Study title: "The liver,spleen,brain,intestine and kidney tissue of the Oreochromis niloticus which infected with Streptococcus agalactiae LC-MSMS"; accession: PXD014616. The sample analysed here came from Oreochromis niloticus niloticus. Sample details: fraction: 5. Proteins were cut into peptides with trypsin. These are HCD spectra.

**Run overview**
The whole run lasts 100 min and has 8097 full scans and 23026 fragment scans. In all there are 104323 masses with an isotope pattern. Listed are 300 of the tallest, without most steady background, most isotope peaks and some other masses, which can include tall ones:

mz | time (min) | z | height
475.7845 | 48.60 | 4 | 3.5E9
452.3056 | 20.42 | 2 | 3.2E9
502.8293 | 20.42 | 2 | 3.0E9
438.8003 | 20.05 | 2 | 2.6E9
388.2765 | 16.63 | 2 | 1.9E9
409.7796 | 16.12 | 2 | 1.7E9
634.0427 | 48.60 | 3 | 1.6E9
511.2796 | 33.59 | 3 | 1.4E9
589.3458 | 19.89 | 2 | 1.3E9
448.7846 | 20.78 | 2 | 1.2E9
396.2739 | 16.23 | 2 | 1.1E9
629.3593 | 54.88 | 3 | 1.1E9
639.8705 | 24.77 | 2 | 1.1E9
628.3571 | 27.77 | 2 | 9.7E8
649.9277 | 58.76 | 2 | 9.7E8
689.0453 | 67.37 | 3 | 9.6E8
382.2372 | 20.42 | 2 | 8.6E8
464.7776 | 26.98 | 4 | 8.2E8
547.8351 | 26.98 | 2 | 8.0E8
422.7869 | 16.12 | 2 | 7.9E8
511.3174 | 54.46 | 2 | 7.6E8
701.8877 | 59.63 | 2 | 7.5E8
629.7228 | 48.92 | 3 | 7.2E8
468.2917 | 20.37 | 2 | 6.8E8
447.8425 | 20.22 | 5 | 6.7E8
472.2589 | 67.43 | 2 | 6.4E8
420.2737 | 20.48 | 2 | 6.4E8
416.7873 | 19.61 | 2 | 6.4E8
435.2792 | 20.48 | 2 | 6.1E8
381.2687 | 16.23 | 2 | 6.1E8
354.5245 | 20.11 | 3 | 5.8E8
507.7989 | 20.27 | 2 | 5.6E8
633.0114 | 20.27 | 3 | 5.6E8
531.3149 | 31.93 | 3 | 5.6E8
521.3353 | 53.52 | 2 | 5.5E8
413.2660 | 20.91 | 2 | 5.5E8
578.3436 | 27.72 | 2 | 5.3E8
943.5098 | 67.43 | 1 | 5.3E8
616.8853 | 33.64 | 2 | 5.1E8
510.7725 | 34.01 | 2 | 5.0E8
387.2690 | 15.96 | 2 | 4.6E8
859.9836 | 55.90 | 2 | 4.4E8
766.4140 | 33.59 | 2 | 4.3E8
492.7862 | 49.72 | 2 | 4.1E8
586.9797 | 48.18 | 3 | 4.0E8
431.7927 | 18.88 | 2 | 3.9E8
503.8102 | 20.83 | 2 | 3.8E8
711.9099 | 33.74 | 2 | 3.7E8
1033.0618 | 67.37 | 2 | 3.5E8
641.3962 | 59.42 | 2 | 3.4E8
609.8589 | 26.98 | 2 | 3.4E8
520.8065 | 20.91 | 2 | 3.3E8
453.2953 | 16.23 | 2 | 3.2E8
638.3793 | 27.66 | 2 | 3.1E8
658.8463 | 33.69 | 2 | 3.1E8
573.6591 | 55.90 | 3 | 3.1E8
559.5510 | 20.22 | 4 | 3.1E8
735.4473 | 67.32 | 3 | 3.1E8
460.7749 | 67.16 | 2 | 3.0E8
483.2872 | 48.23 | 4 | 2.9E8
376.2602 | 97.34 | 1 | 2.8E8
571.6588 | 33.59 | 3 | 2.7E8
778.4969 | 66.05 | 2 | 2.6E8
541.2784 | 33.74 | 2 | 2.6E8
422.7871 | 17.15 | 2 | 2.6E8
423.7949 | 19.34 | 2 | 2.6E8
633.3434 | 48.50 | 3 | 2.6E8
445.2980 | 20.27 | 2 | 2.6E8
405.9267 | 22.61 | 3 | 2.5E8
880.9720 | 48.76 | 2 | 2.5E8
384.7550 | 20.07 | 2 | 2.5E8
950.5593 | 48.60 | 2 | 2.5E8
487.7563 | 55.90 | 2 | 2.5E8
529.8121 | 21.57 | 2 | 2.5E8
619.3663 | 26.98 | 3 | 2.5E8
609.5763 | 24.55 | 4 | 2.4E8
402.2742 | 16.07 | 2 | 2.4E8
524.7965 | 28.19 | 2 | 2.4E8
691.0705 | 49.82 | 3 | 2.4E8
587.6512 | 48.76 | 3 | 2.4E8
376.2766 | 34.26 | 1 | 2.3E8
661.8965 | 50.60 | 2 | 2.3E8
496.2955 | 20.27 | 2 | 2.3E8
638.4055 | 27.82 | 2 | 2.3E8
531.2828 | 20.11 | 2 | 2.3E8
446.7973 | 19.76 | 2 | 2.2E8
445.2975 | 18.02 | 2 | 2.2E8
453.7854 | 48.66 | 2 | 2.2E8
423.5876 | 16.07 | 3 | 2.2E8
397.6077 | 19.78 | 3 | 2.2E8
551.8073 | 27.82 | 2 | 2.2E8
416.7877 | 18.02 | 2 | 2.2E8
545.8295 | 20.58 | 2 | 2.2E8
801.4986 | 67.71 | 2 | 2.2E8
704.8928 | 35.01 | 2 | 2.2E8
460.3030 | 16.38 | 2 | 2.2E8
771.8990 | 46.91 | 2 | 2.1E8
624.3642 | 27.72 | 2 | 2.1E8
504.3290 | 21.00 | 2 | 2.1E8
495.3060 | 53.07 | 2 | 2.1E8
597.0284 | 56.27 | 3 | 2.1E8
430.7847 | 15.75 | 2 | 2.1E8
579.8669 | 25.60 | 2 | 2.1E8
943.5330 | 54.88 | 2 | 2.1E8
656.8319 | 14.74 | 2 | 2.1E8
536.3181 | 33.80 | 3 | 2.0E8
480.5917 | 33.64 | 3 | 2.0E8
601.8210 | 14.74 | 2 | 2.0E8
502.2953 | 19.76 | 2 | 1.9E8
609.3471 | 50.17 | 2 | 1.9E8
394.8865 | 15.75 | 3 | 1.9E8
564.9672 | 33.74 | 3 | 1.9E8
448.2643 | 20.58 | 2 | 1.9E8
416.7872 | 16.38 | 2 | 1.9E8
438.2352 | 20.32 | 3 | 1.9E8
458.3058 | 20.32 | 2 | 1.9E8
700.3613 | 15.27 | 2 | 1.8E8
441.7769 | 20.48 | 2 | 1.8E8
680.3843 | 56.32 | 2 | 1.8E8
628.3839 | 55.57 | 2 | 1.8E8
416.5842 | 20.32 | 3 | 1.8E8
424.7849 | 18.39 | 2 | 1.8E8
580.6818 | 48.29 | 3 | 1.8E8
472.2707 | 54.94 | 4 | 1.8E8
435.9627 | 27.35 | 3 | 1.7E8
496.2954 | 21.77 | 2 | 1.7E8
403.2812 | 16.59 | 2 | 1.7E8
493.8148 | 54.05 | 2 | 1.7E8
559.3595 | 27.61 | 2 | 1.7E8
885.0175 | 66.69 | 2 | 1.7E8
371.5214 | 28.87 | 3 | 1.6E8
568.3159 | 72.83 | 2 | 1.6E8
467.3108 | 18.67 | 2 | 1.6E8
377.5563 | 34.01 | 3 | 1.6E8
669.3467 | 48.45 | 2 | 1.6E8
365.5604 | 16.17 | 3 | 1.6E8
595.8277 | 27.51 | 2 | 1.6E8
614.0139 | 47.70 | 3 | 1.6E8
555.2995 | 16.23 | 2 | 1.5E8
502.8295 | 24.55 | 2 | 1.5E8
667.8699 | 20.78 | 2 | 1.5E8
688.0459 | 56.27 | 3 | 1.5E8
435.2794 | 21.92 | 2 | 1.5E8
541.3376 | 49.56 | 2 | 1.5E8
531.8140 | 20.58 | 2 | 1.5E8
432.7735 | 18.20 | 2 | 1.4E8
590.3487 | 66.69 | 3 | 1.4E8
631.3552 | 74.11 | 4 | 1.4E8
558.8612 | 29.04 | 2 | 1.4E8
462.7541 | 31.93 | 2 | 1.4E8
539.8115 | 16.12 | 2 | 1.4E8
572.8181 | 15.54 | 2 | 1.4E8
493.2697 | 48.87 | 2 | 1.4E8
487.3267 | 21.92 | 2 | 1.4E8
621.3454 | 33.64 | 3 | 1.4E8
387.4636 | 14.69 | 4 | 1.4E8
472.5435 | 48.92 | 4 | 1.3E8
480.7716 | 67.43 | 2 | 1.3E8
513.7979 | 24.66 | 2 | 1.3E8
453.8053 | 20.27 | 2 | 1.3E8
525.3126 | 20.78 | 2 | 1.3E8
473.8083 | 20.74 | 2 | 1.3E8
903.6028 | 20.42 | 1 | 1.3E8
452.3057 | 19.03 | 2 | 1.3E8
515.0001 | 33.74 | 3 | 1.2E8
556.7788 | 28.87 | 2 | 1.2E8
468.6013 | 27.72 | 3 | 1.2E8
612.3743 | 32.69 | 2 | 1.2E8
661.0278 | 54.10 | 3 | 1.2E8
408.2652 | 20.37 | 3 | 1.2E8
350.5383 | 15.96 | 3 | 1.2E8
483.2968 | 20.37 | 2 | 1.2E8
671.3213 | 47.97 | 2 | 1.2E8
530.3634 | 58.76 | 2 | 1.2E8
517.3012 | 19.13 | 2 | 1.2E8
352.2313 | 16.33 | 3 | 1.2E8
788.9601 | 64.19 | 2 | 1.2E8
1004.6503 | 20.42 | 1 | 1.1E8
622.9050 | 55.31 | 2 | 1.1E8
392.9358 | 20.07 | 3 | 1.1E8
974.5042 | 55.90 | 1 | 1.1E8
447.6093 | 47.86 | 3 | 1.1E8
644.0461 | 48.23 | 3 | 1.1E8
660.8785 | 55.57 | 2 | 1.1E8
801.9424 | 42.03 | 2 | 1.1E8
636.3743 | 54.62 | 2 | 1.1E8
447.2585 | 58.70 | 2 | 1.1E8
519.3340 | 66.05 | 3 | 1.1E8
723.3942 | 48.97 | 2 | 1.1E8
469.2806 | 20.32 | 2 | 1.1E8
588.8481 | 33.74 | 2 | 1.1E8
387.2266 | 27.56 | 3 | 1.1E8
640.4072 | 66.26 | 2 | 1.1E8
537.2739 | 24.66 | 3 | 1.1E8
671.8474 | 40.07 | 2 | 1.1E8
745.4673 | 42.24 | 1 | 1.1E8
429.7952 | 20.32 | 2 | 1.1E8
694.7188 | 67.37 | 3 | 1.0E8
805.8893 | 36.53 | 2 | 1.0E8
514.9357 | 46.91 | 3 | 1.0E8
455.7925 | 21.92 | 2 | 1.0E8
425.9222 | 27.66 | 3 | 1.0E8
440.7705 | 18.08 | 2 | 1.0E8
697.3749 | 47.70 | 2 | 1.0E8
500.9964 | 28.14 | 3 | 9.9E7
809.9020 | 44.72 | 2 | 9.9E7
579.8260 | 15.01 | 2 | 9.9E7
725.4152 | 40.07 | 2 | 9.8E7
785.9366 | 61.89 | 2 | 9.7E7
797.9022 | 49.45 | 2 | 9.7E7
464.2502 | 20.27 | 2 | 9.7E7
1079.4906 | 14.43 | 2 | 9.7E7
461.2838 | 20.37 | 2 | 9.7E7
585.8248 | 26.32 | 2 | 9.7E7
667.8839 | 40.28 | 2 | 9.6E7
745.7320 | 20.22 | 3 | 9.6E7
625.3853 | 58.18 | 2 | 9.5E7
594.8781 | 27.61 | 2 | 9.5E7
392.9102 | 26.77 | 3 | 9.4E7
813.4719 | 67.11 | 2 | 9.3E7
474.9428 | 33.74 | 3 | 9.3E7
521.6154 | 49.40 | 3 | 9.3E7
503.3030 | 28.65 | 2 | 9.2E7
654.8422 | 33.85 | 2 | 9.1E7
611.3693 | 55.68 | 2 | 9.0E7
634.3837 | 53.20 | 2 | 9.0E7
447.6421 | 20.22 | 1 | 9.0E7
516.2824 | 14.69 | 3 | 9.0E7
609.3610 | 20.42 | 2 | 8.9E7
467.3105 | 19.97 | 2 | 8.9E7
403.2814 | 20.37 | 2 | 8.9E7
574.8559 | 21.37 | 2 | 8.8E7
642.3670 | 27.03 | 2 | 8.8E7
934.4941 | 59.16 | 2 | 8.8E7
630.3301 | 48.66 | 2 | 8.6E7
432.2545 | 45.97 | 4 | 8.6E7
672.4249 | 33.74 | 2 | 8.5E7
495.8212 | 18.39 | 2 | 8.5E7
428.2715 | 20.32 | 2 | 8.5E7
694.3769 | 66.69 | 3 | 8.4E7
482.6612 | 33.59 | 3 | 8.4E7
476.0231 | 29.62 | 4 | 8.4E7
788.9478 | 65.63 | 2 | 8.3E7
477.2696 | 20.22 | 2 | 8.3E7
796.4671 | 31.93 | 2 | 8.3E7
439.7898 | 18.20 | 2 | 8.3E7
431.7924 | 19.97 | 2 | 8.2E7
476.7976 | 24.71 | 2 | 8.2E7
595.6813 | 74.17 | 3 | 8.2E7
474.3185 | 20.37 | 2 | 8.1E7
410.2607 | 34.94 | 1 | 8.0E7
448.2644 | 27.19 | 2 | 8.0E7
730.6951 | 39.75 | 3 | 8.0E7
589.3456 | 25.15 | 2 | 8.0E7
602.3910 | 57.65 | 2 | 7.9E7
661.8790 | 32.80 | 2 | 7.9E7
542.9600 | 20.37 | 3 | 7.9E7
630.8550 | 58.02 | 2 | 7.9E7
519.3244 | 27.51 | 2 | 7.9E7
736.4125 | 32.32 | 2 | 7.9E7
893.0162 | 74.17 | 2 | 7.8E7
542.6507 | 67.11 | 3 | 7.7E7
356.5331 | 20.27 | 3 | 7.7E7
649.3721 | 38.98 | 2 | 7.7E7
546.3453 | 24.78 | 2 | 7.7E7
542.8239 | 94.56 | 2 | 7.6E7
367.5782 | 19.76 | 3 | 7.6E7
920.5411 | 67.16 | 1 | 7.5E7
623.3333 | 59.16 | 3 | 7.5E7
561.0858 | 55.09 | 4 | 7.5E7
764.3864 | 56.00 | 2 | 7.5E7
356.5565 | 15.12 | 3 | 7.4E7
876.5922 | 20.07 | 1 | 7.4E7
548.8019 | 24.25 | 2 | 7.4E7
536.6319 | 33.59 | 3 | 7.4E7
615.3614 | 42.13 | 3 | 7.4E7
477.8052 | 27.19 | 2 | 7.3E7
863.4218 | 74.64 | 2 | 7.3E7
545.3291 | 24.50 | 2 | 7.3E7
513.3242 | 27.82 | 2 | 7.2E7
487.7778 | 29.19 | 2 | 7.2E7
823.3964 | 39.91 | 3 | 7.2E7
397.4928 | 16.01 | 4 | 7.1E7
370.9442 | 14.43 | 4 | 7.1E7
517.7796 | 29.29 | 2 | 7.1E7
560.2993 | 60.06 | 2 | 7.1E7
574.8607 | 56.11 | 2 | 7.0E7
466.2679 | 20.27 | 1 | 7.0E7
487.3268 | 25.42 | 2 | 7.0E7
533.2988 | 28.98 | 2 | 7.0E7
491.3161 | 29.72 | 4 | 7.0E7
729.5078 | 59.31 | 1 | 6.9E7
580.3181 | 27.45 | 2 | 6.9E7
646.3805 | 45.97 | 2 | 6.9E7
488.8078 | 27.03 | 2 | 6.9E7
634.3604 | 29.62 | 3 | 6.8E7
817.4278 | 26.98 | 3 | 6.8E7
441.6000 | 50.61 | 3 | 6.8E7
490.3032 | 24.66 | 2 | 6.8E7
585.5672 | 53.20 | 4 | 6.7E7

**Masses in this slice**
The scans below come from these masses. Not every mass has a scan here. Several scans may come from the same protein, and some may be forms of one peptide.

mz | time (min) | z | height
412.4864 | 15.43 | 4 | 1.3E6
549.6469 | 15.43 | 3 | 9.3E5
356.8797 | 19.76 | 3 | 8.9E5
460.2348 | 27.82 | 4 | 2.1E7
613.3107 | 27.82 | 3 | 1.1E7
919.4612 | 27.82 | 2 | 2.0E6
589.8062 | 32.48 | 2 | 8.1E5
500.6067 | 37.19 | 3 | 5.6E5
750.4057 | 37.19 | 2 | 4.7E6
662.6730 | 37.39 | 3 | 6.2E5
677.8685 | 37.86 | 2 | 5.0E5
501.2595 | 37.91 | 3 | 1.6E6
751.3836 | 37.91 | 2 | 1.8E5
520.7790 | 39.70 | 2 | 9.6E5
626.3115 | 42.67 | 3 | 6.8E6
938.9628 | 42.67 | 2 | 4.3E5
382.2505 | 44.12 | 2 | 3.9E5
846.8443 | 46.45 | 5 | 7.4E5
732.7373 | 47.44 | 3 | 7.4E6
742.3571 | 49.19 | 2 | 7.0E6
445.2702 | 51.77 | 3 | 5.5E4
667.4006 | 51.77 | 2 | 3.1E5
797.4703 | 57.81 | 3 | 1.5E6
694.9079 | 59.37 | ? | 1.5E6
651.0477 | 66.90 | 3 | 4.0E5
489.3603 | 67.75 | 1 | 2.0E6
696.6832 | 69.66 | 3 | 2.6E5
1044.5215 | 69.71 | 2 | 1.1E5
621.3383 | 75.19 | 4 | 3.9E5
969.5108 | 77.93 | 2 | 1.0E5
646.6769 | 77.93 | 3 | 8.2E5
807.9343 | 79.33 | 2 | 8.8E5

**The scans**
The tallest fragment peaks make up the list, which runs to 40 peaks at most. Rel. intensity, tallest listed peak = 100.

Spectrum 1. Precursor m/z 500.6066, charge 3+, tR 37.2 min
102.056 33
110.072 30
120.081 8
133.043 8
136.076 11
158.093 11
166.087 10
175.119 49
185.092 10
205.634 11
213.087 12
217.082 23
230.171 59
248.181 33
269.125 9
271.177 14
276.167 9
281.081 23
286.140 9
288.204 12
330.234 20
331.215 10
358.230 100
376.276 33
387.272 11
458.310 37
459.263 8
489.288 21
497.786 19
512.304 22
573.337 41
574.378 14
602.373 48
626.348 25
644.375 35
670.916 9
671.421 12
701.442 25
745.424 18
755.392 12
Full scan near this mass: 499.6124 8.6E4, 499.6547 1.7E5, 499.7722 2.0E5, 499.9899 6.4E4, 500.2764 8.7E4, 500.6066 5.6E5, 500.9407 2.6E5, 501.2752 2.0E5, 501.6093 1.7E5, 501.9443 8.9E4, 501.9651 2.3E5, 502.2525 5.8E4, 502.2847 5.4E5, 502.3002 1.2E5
Suggested sequence: [TMT6plex]-QPGNETADAVLR
ID confidence: firm
From: Prefoldin subunit 3 (VBP1, I3JIY3)
Peak annotations: E immonium at 102.056, y1-NH3 at 158.093, y1 at 175.119, tag ion at 230.171, internal PGN at 269.125, y2-NH3 at 271.177, internal DAV at 286.140, y2 at 288.204, a1 at 330.234, b1 at 358.230, y3 at 387.272, y4 at 458.310, b3 at 512.304, y5 at 573.337, b4 at 626.348, y6 at 644.375, y7 at 745.424, b5 at 755.392

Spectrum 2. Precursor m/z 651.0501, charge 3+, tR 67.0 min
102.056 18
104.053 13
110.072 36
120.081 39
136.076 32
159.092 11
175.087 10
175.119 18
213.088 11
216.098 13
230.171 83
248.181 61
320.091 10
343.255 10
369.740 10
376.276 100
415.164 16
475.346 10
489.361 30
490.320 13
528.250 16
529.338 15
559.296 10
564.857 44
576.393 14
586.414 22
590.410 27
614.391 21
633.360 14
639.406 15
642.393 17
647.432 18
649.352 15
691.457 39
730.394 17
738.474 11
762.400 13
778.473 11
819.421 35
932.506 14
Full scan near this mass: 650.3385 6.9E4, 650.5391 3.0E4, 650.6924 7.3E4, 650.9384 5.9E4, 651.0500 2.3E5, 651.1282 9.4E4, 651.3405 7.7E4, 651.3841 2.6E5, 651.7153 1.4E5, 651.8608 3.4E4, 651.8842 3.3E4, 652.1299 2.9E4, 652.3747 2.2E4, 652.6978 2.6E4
Suggested sequence: [TMT6plex]-FQQEGITNITTLK[TMT6plex]
ID confidence: firm
From: Spectrin alpha chain, non-erythrocytic 1 (SPTAN1, A0A669C6G6)
Peak annotations: E immonium at 102.056, F immonium at 120.081, tag ion at 230.171, y1 at 376.276, y2 at 489.361, y3 at 590.410, b3 at 633.360, y4 at 691.457, b4 at 762.400, b5 at 819.421, b6 at 932.506

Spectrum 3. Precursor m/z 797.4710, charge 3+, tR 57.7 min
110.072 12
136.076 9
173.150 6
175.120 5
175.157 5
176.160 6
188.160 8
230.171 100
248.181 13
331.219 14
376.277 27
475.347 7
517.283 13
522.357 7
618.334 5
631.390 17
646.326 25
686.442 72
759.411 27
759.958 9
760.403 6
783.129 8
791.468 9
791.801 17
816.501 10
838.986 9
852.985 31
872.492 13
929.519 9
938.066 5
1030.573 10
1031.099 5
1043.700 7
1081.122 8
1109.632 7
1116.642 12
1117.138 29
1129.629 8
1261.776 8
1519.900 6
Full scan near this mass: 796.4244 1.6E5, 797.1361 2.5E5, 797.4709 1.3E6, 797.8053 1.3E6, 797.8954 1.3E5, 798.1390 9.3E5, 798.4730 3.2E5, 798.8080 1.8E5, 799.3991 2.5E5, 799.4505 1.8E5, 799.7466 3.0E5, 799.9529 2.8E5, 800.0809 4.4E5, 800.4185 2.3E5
Suggested sequence: [TMT6plex]-TGEEIIGTVSMK[TMT6plex]PNVK[TMT6plex]
ID confidence: firm
From: type I protein arginine methyltransferase (PRMT1, A0A669F0F6)
Peak annotations: tag ion at 230.171, b1 at 331.219, y1 at 376.277, y2 at 475.347, b3 at 517.283, y5^2+ at 522.357, a4 at 618.334, y7^2+ at 631.390, b4 at 646.326, y4 at 686.442, b5 at 759.411, y10^2+ at 759.958, precursor-H2O^3+ at 791.468, precursor-NH3^3+ at 791.801, y11^2+ at 816.501, b12^2+ at 852.985, b6 at 872.492, b7 at 929.519, b8 at 1030.573, y5 at 1043.700, b9 at 1129.629, y7 at 1261.776

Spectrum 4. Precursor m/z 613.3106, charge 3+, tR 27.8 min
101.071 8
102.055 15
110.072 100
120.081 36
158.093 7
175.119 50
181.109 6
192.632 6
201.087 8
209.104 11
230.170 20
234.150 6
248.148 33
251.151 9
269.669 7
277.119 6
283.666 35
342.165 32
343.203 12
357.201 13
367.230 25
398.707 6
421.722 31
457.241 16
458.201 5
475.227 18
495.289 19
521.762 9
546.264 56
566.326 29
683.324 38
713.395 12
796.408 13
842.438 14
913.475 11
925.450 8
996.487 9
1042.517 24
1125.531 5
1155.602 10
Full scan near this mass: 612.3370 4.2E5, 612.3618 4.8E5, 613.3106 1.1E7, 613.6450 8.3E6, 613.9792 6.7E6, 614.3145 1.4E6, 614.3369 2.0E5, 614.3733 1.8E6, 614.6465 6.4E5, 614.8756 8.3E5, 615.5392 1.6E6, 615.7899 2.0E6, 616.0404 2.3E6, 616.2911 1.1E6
Suggested sequence: [TMT6plex]-HQAFEAELHANADR
ID confidence: firm
From: Spectrin alpha chain, non-erythrocytic 1 (SPTAN1, A0A669C6G6)
Peak annotations: Q immonium at 101.071, E immonium at 102.055, H immonium at 110.072, F immonium at 120.081, y1-NH3 at 158.093, y1 at 175.119, internal HA-CO at 181.109, internal EA at 201.087, internal HA at 209.104, tag ion at 230.170, b2^2+ at 248.148, internal LH at 251.151, internal FE at 277.119, b3^2+ at 283.666, y6^2+ at 342.165, b4^2+ at 357.201, b1 at 367.230, y7^2+ at 398.707, b5^2+ at 421.722, b6^2+ at 457.241, y4-NH3 at 458.201, y4 at 475.227, b2 at 495.289, b7^2+ at 521.762, y5 at 546.264, b3 at 566.326, y6 at 683.324, b4 at 713.395, y7 at 796.408, b5 at 842.438, b6 at 913.475, y8 at 925.450, y9 at 996.487, b7 at 1042.517, y10 at 1125.531, b8 at 1155.602

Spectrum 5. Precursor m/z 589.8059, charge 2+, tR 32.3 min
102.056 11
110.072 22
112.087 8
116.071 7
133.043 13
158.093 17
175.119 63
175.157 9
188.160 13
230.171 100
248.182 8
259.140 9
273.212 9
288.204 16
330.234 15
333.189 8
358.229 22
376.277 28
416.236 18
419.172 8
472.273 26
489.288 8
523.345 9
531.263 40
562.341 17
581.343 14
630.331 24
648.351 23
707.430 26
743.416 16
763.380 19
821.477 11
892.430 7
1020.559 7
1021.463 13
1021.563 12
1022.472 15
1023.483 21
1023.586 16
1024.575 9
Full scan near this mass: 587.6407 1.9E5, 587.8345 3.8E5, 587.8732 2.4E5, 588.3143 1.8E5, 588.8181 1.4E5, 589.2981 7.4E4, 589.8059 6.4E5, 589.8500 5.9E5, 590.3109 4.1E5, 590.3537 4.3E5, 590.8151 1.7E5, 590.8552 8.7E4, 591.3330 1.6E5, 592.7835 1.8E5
Suggested sequence: [TMT6plex]-ADDVIC[Carbamidomethyl]TR
ID confidence: firm
From: Cellular retinoic acid-binding protein 1 (CRABP1, A0A669EZV3)
Peak annotations: R-NH3 immonium at 112.087, C(cam) immonium at 133.043, y1-NH3 at 158.093, y1 at 175.119, tag ion at 230.171, y2-NH3 at 259.140, a1 at 273.212, b2 at 416.236, y3-NH3 at 419.172, b3 at 531.263, b4 at 630.331, y5 at 648.351, b5 at 743.416, y6 at 763.380

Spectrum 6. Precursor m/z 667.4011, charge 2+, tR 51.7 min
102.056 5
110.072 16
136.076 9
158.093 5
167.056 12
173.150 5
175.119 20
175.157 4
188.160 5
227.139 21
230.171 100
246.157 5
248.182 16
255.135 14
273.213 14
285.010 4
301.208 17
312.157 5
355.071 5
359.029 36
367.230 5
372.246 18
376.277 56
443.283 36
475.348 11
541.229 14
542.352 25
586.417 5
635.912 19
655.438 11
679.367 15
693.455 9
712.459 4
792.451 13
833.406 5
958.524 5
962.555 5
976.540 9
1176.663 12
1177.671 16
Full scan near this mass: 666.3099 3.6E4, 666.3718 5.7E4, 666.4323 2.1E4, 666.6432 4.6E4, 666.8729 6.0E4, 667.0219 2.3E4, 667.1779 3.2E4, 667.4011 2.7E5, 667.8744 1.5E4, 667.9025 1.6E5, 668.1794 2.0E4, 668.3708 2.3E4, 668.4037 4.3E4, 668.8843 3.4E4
Suggested sequence: [TMT6plex]-AAAVLGMDK[TMT6plex]
ID confidence: firm
From: Huntingtin (HTT, A0A669C4G5)
Peak annotations: tag ion at 230.171, a1 at 273.213, b1 at 301.208, b2 at 372.246, y1 at 376.277, b3 at 443.283, b4 at 542.352, b5 at 655.438, y4 at 679.367, b6 at 712.459, y5 at 792.451, b8 at 958.524, y7 at 962.555

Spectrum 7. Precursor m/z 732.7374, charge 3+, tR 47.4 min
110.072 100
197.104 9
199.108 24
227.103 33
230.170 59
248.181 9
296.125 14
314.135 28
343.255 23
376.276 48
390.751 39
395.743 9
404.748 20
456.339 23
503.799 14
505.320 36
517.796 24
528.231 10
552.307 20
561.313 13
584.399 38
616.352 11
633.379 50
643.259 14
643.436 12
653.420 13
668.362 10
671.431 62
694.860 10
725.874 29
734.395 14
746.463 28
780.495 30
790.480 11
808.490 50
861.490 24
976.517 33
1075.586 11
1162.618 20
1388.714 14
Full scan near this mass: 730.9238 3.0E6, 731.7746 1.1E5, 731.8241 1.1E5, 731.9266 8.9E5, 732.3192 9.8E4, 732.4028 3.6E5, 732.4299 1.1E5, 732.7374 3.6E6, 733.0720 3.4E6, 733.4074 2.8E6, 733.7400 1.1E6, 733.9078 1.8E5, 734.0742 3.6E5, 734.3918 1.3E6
Suggested sequence: [TMT6plex]-LIQSHPESVDDIQEK[TMT6plex]
ID confidence: firm
From: Spectrin alpha chain, non-erythrocytic 1 (SPTAN1, A0A669C6G6)
Peak annotations: H immonium at 110.072, internal PE-CO at 199.108, internal PE at 227.103, tag ion at 230.170, internal PES-H2O at 296.125, internal PES at 314.135, b1 at 343.255, y1 at 376.276, b5-H2O^2+ at 395.743, b5^2+ at 404.748, b2 at 456.339, y2 at 505.320, b7^2+ at 517.796, internal PESVD at 528.231, b8-H2O^2+ at 552.307, b8^2+ at 561.313, b3 at 584.399, y3-NH3 at 616.352, y3 at 633.379, internal PESVDD at 643.259, a4 at 643.436, b4-H2O at 653.420, b10^2+ at 668.362, b4 at 671.431, y10^2+ at 694.860, b11^2+ at 725.874, y4 at 746.463, a5 at 780.495, b5-H2O at 790.480, b5 at 808.490, y5 at 861.490, y6 at 976.517, y7 at 1075.586, y8 at 1162.618, y10 at 1388.714

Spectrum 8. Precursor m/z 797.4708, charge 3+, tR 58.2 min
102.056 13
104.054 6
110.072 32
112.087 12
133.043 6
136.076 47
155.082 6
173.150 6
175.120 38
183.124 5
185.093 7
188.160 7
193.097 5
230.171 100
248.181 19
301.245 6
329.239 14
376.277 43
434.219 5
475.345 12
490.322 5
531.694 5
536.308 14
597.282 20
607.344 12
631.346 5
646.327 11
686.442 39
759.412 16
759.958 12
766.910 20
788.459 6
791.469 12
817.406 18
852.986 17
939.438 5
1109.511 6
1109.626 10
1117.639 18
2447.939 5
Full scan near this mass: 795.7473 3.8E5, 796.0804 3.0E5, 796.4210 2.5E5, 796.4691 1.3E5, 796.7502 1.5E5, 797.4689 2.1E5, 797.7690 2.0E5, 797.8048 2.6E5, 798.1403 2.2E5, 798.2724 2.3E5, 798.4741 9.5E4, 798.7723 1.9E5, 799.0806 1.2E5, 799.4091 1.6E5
The same precursor as scan 3 and at about the same time. The peaks in common include that scan's b4, b5, b12^2+, y1, y2, y4 and y10^2+.
Suggested sequence: [TMT6plex]-TGEEIIGTVSMK[TMT6plex]PNVK[TMT6plex]
ID confidence: good
From: type I protein arginine methyltransferase (PRMT1, A0A669F0F6)
Peak annotations: E immonium at 102.056, M immonium at 104.054, tag ion at 230.171, y1 at 376.277, y2 at 475.345, b4 at 646.327, y4 at 686.442, b5 at 759.412, y10^2+ at 759.958, precursor-H2O^3+ at 791.469, b12^2+ at 852.986

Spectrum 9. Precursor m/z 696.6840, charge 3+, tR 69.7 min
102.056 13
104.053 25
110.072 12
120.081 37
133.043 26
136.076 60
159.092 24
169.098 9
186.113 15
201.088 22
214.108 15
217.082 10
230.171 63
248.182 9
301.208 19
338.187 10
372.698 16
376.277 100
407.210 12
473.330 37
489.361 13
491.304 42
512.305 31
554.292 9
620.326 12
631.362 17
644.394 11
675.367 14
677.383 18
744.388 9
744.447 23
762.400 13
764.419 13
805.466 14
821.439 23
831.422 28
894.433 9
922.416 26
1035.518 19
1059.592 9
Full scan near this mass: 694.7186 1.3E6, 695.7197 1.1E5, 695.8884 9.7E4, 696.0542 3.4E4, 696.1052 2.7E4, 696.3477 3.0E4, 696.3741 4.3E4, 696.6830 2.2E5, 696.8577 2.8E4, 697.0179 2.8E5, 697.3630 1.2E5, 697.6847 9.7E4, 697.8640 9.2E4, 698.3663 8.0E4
Suggested sequence: [TMT6plex]-APNYSC[Carbamidomethyl]IMTGSWDK[TMT6plex]
ID confidence: firm
From: Rae1 protein homolog (RAE1, A0A669DPX2)
Peak annotations: M immonium at 104.053, C(cam) immonium at 133.043, Y immonium at 136.076, W immonium at 159.092, tag ion at 230.171, b1 at 301.208, y1 at 376.277, y2 at 491.304, b3 at 512.305, b4 at 675.367, y3 at 677.383, b5-H2O at 744.388, b5 at 762.400, y4 at 764.419, y5 at 821.439, b7 at 1035.518

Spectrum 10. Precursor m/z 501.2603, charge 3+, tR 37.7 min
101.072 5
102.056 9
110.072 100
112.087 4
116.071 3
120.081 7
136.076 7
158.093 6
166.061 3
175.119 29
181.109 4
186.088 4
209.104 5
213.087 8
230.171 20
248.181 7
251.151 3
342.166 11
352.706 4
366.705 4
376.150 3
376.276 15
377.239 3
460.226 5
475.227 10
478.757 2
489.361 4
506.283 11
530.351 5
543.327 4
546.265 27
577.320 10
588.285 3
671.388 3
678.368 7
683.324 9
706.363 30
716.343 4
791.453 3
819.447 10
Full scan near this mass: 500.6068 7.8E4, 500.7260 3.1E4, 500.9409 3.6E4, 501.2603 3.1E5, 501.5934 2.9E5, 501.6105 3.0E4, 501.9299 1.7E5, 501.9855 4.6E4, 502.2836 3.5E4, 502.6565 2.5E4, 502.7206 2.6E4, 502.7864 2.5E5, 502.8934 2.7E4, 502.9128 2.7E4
Compared with scan 4, the neutral mass is about 336.15 Da lighter. The peaks in common include scan 4's y1, y4, y5, y6 and y6^2+. Shifted by that mass: that scan's b4 to 377.239 (b1 here), b5 to 506.283 (b2 here), b6 to 577.320 (b3 here), b7 to 706.363 (b4 here), b8 to 819.447 (b5 here).
Suggested sequence: [TMT6plex]-FEAELHANADR
ID confidence: firm
From: Spectrin alpha chain, non-erythrocytic 1 (SPTAN1, A0A669C6G6)
Peak annotations: E immonium at 102.056, H immonium at 110.072, R-NH3 immonium at 112.087, F immonium at 120.081, y1-NH3 at 158.093, y1 at 175.119, internal HA-CO at 181.109, internal AN at 186.088, internal HA at 209.104, tag ion at 230.171, internal LH at 251.151, y6^2+ at 342.166, b1 at 377.239, y4 at 475.227, b6^2+ at 478.757, b2 at 506.283, y5 at 546.265, b3 at 577.320, a4 at 678.368, y6 at 683.324, b4 at 706.363, a5 at 791.453, b5 at 819.447

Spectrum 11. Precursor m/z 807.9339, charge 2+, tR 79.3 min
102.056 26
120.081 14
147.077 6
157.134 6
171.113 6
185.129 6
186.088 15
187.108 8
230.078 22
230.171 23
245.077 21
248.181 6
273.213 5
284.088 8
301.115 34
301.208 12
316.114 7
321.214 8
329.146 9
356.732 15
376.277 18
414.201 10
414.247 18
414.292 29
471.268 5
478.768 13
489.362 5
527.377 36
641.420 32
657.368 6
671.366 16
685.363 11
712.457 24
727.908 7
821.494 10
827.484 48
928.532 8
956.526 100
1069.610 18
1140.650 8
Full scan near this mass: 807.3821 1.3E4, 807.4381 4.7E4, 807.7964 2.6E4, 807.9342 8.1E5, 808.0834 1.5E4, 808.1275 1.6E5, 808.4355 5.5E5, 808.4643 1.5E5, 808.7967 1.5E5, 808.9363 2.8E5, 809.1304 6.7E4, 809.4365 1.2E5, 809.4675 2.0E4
Suggested sequence: [TMT6plex]-ALINADELANDVAG
ID confidence: firm
From: Spectrin alpha chain, non-erythrocytic 1 (SPTAN1, A0A669C6G6)
Peak annotations: E immonium at 102.056, y2 at 147.077, internal LA-CO at 157.134, internal VA at 171.113, internal LA at 185.129, internal NA at 186.088, internal ND at 230.078, tag ion at 230.171, internal DE at 245.077, a1 at 273.213, internal NAD at 301.115, b1 at 301.208, internal ADE at 316.114, internal NDV at 329.146, internal INAD at 414.201, b2 at 414.292, b3 at 527.377, b4 at 641.420, b5 at 712.457, b6 at 827.484, a7 at 928.532, b7 at 956.526, b8 at 1069.610, b9 at 1140.650

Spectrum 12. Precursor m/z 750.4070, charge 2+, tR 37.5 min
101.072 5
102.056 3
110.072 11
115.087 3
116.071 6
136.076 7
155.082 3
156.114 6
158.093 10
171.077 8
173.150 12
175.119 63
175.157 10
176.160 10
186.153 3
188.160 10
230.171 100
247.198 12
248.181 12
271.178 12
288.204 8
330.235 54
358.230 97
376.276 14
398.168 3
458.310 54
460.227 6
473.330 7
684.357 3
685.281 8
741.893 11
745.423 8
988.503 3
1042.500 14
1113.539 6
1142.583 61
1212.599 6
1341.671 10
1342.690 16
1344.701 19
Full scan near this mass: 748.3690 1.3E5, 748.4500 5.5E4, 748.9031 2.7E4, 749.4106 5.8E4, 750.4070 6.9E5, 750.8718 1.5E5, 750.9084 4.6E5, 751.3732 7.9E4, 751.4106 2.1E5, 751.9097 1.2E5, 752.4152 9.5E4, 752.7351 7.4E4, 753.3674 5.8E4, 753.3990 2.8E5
Same neutral mass as scan 1, in a different charge state and at about the same time. The peaks in common include scan 1's b1, y1, y2, y4 and y7.
Suggested sequence: [TMT6plex]-QPGNETADAVLR
ID confidence: firm
From: Prefoldin subunit 3 (VBP1, I3JIY3)
Peak annotations: Q immonium at 101.072, E immonium at 102.056, internal PG at 155.082, y1-NH3 at 158.093, y1 at 175.119, tag ion at 230.171, y2-NH3 at 271.178, y2 at 288.204, a1 at 330.235, b1 at 358.230, internal PGNE at 398.168, y4 at 458.310, precursor-NH3^2+ at 741.893, y7 at 745.423, y9 at 988.503, b8 at 1042.500, b9 at 1113.539, y11 at 1142.583, b10 at 1212.599

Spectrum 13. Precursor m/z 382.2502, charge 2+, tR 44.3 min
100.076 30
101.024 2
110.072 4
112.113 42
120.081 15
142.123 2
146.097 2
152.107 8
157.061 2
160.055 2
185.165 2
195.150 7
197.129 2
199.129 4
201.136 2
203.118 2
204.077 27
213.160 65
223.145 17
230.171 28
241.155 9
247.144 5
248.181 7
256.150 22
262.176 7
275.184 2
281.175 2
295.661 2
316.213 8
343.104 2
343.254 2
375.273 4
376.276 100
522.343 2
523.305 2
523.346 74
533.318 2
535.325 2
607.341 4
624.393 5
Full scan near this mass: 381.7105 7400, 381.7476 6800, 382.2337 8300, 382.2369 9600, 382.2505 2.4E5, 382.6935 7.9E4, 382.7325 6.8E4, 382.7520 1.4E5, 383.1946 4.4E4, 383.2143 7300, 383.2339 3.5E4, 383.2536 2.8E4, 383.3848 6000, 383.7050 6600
Suggested sequence: unidentified

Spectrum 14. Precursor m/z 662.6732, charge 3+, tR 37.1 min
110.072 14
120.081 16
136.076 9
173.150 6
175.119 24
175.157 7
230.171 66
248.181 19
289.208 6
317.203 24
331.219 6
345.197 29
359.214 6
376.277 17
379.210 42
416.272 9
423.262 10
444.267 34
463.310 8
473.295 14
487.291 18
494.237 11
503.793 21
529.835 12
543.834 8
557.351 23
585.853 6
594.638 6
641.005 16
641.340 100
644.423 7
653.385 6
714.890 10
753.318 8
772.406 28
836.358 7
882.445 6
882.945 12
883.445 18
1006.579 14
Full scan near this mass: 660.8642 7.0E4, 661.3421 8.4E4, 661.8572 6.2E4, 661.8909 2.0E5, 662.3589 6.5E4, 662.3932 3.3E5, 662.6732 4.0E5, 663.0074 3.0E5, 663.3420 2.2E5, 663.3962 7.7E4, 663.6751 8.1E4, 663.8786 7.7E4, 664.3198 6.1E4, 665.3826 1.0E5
Suggested sequence: [TMT6plex]-EK[TMT6plex]EQLM[Oxidation]GSDDFGR
ID confidence: firm
From: Spectrin alpha chain, non-erythrocytic 1 (SPTAN1, A0A669C6G6)
Peak annotations: F immonium at 120.081, y1 at 175.119, tag ion at 230.171, a1 at 331.219, b1 at 359.214, y3 at 379.210, b3^2+ at 423.262, b4^2+ at 487.291, y4 at 494.237, b5^2+ at 543.834, precursor-CH4SO^3+ at 641.340, y7 at 753.318, y8-CH4SO at 836.358

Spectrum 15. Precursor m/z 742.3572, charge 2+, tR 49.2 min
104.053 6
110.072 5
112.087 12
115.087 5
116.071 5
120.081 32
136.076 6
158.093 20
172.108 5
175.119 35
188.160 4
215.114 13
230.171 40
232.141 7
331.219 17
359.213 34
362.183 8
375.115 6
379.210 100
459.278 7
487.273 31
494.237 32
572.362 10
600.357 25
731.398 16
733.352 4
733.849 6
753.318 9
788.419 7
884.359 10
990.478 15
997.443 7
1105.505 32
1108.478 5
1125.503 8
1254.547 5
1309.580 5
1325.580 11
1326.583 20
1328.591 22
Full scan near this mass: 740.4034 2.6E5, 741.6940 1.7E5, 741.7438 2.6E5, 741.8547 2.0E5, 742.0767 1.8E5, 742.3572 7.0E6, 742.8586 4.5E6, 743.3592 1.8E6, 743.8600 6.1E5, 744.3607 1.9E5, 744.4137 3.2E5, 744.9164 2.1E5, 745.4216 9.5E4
Relative to scan 14, the neutral mass is about 502.30 Da lighter. The peaks in common include scan 14's b1, y1, y3, y4 and y7.
Suggested sequence: [TMT6plex]-EQLMGSDDFGR
ID confidence: firm
From: Spectrin alpha chain, non-erythrocytic 1 (SPTAN1, A0A669C6G6)
Peak annotations: M immonium at 104.053, R-NH3 immonium at 112.087, F immonium at 120.081, y1-NH3 at 158.093, y1 at 175.119, y2-NH3 at 215.114, tag ion at 230.171, y2 at 232.141, a1 at 331.219, b1 at 359.213, y3-NH3 at 362.183, internal GSDD at 375.115, y3 at 379.210, a2 at 459.278, b2 at 487.273, y4 at 494.237, a3 at 572.362, b3 at 600.357, b4 at 731.398, precursor-H2O^2+ at 733.352, precursor-NH3^2+ at 733.849, y7 at 753.318, b5 at 788.419, y8 at 884.359, b7 at 990.478, y9 at 997.443, b8 at 1105.505, y10-NH3 at 1108.478, y10 at 1125.503

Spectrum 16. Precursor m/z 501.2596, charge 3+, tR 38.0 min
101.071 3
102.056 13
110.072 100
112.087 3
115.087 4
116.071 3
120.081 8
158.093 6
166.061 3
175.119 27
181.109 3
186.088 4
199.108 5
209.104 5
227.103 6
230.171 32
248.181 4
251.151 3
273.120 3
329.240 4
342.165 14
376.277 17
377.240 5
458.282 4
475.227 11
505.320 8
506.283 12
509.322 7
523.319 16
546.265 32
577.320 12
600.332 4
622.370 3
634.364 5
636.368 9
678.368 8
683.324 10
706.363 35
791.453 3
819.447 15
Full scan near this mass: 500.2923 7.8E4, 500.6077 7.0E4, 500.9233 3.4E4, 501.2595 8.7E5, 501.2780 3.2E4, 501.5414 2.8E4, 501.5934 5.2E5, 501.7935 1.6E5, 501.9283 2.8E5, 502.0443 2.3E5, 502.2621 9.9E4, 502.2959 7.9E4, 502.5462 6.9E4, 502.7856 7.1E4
The same precursor as scan 10 and at about the same time. The peaks in common include that scan's b3, b4, b5, y1, y4, y5, y6 and y6^2+.
Suggested sequence: [TMT6plex]-FEAELHANADR
ID confidence: firm
From: Spectrin alpha chain, non-erythrocytic 1 (SPTAN1, A0A669C6G6)
Peak annotations: E immonium at 102.056, H immonium at 110.072, R-NH3 immonium at 112.087, F immonium at 120.081, y1-NH3 at 158.093, y1 at 175.119, internal HA-CO at 181.109, internal AN at 186.088, internal HA at 209.104, tag ion at 230.171, internal LH at 251.151, y2-NH3 at 273.120, y6^2+ at 342.165, b1 at 377.240, y4 at 475.227, b2 at 506.283, y5 at 546.265, b3 at 577.320, a4 at 678.368, y6 at 683.324, b4 at 706.363, a5 at 791.453, b5 at 819.447

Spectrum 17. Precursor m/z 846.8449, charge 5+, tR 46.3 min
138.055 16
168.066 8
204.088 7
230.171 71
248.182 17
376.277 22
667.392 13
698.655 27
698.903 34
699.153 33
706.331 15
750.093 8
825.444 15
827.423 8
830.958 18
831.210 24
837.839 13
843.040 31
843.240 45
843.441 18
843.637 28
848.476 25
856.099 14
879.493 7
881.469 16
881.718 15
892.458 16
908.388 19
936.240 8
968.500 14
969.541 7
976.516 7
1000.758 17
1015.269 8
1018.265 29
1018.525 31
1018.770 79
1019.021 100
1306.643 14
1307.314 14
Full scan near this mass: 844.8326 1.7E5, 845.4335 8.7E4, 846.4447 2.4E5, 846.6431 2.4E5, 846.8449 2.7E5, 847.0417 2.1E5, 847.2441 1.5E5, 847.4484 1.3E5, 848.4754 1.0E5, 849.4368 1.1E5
Suggested sequence: no peptide assigned

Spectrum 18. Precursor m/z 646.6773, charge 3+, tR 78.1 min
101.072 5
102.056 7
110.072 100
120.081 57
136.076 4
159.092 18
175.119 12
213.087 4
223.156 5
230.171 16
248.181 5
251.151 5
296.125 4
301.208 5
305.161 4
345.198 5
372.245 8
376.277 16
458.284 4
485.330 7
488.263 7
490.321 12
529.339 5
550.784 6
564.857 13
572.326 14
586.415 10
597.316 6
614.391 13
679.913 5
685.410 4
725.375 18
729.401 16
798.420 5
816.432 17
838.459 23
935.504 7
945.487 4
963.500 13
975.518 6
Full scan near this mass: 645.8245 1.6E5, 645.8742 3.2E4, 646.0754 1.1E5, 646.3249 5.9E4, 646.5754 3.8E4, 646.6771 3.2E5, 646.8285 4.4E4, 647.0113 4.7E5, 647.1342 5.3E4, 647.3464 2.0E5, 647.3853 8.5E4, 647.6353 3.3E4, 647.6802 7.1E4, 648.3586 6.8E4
Suggested sequence: [TMT6plex]-AALEDSFHLQQFFR
ID confidence: firm
From: Spectrin alpha chain, non-erythrocytic 1 (SPTAN1, A0A669C6G6)
Peak annotations: Q immonium at 101.072, E immonium at 102.056, H immonium at 110.072, F immonium at 120.081, y1 at 175.119, internal HL-CO at 223.156, tag ion at 230.171, internal HL at 251.151, b1 at 301.208, y2-NH3 at 305.161, b2 at 372.245, b3 at 485.330, y7^2+ at 488.263, b8^2+ at 550.784, y4 at 597.316, y5 at 725.375, b5 at 729.401, b6-H2O at 798.420, b6 at 816.432, y6 at 838.459, a7 at 935.504, b7-H2O at 945.487, b7 at 963.500, y7 at 975.518

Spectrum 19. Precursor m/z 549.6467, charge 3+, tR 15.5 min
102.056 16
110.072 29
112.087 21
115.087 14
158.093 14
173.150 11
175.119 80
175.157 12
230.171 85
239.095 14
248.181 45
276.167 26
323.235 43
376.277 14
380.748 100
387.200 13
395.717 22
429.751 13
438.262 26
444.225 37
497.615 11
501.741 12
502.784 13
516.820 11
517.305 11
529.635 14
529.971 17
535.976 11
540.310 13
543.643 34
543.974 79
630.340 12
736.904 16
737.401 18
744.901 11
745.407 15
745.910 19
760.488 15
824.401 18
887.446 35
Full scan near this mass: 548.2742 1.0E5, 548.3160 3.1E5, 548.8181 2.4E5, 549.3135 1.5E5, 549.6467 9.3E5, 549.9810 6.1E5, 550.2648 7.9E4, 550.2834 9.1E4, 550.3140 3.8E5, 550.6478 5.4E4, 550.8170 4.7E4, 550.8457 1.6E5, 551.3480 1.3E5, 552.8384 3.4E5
Suggested sequence: [TMT6plex]-RQEEN[Deamidated]DK[TMT6plex]LR
ID confidence: good
From: Spectrin alpha chain, non-erythrocytic 1 (SPTAN1, A0A669C6G6)
Peak annotations: E immonium at 102.056, R-NH3 immonium at 112.087, y1-NH3 at 158.093, y1 at 175.119, tag ion at 230.171, y3^2+ at 323.235, y4^2+ at 380.748, y5-NH3^2+ at 429.751, y5^2+ at 438.262, b5^2+ at 444.225, b6^2+ at 501.741, y6^2+ at 502.784, precursor-H2O^3+ at 543.643, precursor-NH3^3+ at 543.974, b8^2+ at 736.904, b8^2+ M+1 at 737.401, y4 at 760.488, b5 at 887.446

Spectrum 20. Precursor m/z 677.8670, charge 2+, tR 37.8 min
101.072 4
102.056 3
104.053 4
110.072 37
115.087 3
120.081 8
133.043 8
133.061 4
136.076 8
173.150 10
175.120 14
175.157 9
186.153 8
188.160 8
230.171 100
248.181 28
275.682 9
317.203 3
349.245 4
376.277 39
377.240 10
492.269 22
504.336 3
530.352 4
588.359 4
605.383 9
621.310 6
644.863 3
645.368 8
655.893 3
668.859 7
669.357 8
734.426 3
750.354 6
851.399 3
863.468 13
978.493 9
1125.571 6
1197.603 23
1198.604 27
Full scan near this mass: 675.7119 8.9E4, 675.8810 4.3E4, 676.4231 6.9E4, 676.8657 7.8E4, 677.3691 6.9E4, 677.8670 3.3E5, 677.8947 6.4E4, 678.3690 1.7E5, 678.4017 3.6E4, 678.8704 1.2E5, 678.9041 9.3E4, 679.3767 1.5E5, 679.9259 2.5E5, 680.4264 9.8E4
Suggested sequence: [TMT6plex]-FDEETQK[TMT6plex]
ID confidence: firm
From: LIM domain kinase 1 (LIMK1, A0A669BMN3)
Peak annotations: Q immonium at 101.072, E immonium at 102.056, F immonium at 120.081, tag ion at 230.171, a1 at 349.245, y1 at 376.277, b1 at 377.240, b2 at 492.269, y2 at 504.336, y3-NH3 at 588.359, y3 at 605.383, b3 at 621.310, precursor-H2O^2+ at 668.859, precursor-NH3^2+ at 669.357, y4 at 734.426, b4 at 750.354, b5 at 851.399, y5 at 863.468, y6 at 978.493

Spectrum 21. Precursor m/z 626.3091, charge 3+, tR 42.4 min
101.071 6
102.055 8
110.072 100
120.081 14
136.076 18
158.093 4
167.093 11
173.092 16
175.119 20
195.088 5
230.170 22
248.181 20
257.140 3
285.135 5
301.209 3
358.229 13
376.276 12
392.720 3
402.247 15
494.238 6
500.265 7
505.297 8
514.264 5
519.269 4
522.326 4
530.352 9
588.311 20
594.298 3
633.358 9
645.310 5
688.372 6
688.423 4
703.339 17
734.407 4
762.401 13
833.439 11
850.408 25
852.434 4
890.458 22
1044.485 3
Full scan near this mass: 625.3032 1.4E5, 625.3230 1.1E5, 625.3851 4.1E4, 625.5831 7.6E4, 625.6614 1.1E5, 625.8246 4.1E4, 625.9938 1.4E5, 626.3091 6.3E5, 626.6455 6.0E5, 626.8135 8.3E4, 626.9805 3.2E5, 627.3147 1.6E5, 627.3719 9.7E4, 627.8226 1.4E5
Suggested sequence: [TMT6plex]-QFQEAGHFDADNIR
ID confidence: firm
From: Spectrin alpha chain, non-erythrocytic 1 (SPTAN1, A0A669C6G6)
Peak annotations: Q immonium at 101.071, E immonium at 102.055, H immonium at 110.072, F immonium at 120.081, y1-NH3 at 158.093, internal GH-CO at 167.093, y1 at 175.119, internal GH at 195.088, tag ion at 230.170, internal HF-CO at 257.140, internal HF at 285.135, b1 at 358.229, y3 at 402.247, y8^2+ at 494.238, b2 at 505.297, b7^2+ at 514.264, y5 at 588.311, b3 at 633.358, b9^2+ at 645.310, y6 at 703.339, a4 at 734.407, b4 at 762.401, b5 at 833.439, y7 at 850.408, b6 at 890.458, y9 at 1044.485

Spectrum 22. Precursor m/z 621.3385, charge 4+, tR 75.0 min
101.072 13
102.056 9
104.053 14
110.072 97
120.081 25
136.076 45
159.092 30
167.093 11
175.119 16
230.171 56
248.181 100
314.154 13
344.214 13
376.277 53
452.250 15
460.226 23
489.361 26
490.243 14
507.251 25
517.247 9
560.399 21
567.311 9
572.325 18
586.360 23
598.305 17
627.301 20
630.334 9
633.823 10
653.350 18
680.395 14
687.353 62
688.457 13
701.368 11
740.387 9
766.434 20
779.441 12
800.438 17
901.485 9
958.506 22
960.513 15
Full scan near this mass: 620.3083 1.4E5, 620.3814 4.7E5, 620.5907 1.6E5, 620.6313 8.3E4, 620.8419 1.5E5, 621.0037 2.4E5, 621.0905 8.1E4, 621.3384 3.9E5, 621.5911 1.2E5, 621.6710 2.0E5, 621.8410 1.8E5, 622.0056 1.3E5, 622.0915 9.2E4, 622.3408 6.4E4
Suggested sequence: [TMT6plex]-HEALMSDLSAYGSSIQALK[TMT6plex] at M+3
ID confidence: good
From: Spectrin alpha chain, non-erythrocytic 1 (SPTAN1, A0A669C6G6)
Peak annotations: Q immonium at 101.072, E immonium at 102.056, M immonium at 104.053, H immonium at 110.072, Y immonium at 136.076, tag ion at 230.171, y1 at 376.277, y2 at 489.361, b7^2+ at 507.251, y3 at 560.399, b3 at 567.311, b9-H2O^2+ at 598.305, b10-H2O^2+ at 633.823, b4 at 680.395, y4 at 688.457

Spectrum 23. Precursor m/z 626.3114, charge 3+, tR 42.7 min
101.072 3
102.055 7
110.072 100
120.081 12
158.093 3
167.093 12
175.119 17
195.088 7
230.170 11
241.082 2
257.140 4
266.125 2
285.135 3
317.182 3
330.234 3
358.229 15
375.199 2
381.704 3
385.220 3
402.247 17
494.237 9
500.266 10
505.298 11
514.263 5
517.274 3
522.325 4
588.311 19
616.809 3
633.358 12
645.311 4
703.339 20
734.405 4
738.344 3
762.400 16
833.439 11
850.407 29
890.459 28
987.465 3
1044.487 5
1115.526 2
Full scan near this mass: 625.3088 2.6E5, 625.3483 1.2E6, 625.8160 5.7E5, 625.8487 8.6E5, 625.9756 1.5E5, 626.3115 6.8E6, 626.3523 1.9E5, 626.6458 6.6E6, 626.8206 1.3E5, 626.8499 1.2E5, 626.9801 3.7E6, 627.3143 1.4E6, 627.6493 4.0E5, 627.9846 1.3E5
The same precursor as scan 21 and at about the same time. The peaks in common include that scan's b9^2+, y1, y3, y5, y6, y7, y8^2+ and y9.
Suggested sequence: [TMT6plex]-QFQEAGHFDADNIR
ID confidence: firm
From: Spectrin alpha chain, non-erythrocytic 1 (SPTAN1, A0A669C6G6)
Peak annotations: Q immonium at 101.072, E immonium at 102.055, H immonium at 110.072, F immonium at 120.081, y1-NH3 at 158.093, internal GH-CO at 167.093, y1 at 175.119, internal GH at 195.088, tag ion at 230.170, internal HF-CO at 257.140, internal AGH at 266.125, internal HF at 285.135, a1 at 330.234, b1 at 358.229, y3-NH3 at 385.220, y3 at 402.247, y8^2+ at 494.237, b2 at 505.298, b7^2+ at 514.263, y4 at 517.274, y5 at 588.311, b3 at 633.358, b9^2+ at 645.311, y6 at 703.339, a4 at 734.405, b11^2+ at 738.344, b4 at 762.400, b5 at 833.439, y7 at 850.407, b6 at 890.459, y8 at 987.465, y9 at 1044.487, y10 at 1115.526

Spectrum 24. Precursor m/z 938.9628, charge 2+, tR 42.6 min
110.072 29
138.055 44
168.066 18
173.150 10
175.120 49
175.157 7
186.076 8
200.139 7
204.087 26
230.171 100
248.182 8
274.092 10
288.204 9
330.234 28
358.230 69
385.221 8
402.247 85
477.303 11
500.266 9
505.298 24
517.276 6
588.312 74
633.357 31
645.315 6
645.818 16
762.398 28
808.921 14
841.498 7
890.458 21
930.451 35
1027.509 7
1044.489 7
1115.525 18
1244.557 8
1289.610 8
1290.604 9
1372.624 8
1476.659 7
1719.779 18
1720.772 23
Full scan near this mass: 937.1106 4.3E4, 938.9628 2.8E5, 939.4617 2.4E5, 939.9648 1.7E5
Same neutral mass as scan 23, in a different charge state and at about the same time. Recurring here: scan 23's b6, b9^2+, y1, y3, y4, y5, y9 and y10.
Suggested sequence: [TMT6plex]-QFQEAGHFDADNIR
ID confidence: firm
From: Spectrin alpha chain, non-erythrocytic 1 (SPTAN1, A0A669C6G6)
Peak annotations: H immonium at 110.072, y1 at 175.120, tag ion at 230.171, y2 at 288.204, a1 at 330.234, b1 at 358.230, y3-NH3 at 385.221, y3 at 402.247, a2 at 477.303, b2 at 505.298, y4 at 517.276, y5 at 588.312, b3 at 633.357, b9^2+ at 645.315, b4 at 762.398, b6 at 890.458, precursor-NH3^2+ at 930.451, b7 at 1027.509, y9 at 1044.489, y10 at 1115.525, y11 at 1244.557, b9 at 1289.610, b9 M+1 at 1290.604, y12 at 1372.624

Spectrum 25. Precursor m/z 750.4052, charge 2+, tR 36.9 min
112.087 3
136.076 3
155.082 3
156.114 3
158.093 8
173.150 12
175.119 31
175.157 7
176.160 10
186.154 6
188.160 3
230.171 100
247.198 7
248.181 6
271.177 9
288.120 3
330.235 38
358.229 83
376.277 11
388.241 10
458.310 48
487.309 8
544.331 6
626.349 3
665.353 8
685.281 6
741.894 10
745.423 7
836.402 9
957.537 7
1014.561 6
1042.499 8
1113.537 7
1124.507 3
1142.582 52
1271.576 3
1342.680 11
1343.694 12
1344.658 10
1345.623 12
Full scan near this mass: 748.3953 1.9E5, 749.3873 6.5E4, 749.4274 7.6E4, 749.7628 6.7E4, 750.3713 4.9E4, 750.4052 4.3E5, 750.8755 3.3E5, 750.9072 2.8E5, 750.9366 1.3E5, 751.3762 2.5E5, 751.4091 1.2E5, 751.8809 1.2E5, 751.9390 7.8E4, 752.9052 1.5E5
The same neutral mass as scan 1, at another charge and at about the same time. The peaks in common include that scan's b1, b4, y1, y4 and y7.
Suggested sequence: [TMT6plex]-QPGNETADAVLR
ID confidence: firm
From: Prefoldin subunit 3 (VBP1, I3JIY3)
Peak annotations: R-NH3 immonium at 112.087, internal PG at 155.082, y1-NH3 at 158.093, y1 at 175.119, tag ion at 230.171, y2-NH3 at 271.177, internal TAD at 288.120, a1 at 330.235, b1 at 358.229, y4 at 458.310, b4 at 626.349, precursor-NH3^2+ at 741.894, y7 at 745.423, b8 at 1042.499, b9 at 1113.537, y11 at 1142.582

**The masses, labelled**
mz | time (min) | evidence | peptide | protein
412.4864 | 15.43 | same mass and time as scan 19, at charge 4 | [TMT6plex]-RQEEN[Deamidated]DK[TMT6plex]LR | SPTAN1
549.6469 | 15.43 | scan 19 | [TMT6plex]-RQEEN[Deamidated]DK[TMT6plex]LR | SPTAN1
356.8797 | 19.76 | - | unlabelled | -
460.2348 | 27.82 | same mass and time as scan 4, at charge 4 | [TMT6plex]-HQAFEAELHANADR | SPTAN1
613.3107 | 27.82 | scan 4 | [TMT6plex]-HQAFEAELHANADR | SPTAN1
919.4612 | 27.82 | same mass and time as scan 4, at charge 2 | [TMT6plex]-HQAFEAELHANADR | SPTAN1
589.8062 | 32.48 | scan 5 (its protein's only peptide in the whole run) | [TMT6plex]-ADDVIC[Carbamidomethyl]TR | CRABP1 (rests on one peptide)
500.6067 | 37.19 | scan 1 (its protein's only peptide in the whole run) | [TMT6plex]-QPGNETADAVLR | VBP1 (rests on one peptide)
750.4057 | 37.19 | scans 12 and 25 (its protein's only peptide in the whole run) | [TMT6plex]-QPGNETADAVLR | VBP1 (rests on one peptide)
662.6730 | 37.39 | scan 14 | [TMT6plex]-EK[TMT6plex]EQLM[Oxidation]GSDDFGR | SPTAN1
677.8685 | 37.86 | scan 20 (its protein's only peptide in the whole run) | [TMT6plex]-FDEETQK[TMT6plex] | LIMK1 (rests on one peptide)
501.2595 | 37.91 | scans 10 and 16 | [TMT6plex]-FEAELHANADR | SPTAN1
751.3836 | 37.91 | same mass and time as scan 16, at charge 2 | [TMT6plex]-FEAELHANADR | SPTAN1
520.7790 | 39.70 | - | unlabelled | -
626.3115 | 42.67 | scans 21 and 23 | [TMT6plex]-QFQEAGHFDADNIR | SPTAN1
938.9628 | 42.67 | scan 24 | [TMT6plex]-QFQEAGHFDADNIR | SPTAN1
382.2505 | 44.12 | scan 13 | unlabelled | -
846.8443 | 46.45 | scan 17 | unlabelled | -
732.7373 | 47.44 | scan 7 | [TMT6plex]-LIQSHPESVDDIQEK[TMT6plex] | SPTAN1
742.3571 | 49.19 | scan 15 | [TMT6plex]-EQLMGSDDFGR | SPTAN1
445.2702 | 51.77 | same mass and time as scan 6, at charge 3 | [TMT6plex]-AAAVLGMDK[TMT6plex] | HTT
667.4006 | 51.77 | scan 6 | [TMT6plex]-AAAVLGMDK[TMT6plex] | HTT
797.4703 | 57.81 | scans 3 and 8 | [TMT6plex]-TGEEIIGTVSMK[TMT6plex]PNVK[TMT6plex] | PRMT1
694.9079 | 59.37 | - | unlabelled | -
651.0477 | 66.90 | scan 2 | [TMT6plex]-FQQEGITNITTLK[TMT6plex] | SPTAN1
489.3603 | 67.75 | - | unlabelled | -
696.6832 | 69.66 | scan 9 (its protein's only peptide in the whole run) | [TMT6plex]-APNYSC[Carbamidomethyl]IMTGSWDK[TMT6plex] | RAE1 (rests on one peptide)
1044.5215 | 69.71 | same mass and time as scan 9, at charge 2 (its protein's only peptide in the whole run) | [TMT6plex]-APNYSC[Carbamidomethyl]IMTGSWDK[TMT6plex] | RAE1 (rests on one peptide)
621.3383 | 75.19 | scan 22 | [TMT6plex]-HEALMSDLSAYGSSIQALK[TMT6plex] at M+3 | SPTAN1
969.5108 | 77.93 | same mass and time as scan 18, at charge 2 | [TMT6plex]-AALEDSFHLQQFFR | SPTAN1
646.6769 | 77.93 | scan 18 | [TMT6plex]-AALEDSFHLQQFFR | SPTAN1
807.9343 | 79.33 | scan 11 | [TMT6plex]-ALINADELANDVAG | SPTAN1

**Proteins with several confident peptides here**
- Scans 2, 4, 7, 10, 11, 14, 15, 16, 18, 19, 21, 22, 23 and 24: 11 peptides of Spectrin alpha chain, non-erythrocytic 1 (SPTAN1, A0A669C6G6). These scans cover residues 273-285, 382-395, 567-580, 734-747, 923-941, 1286-1300, 1579-1592, 2015-2027 and 2186-2194 of its 2463 residues.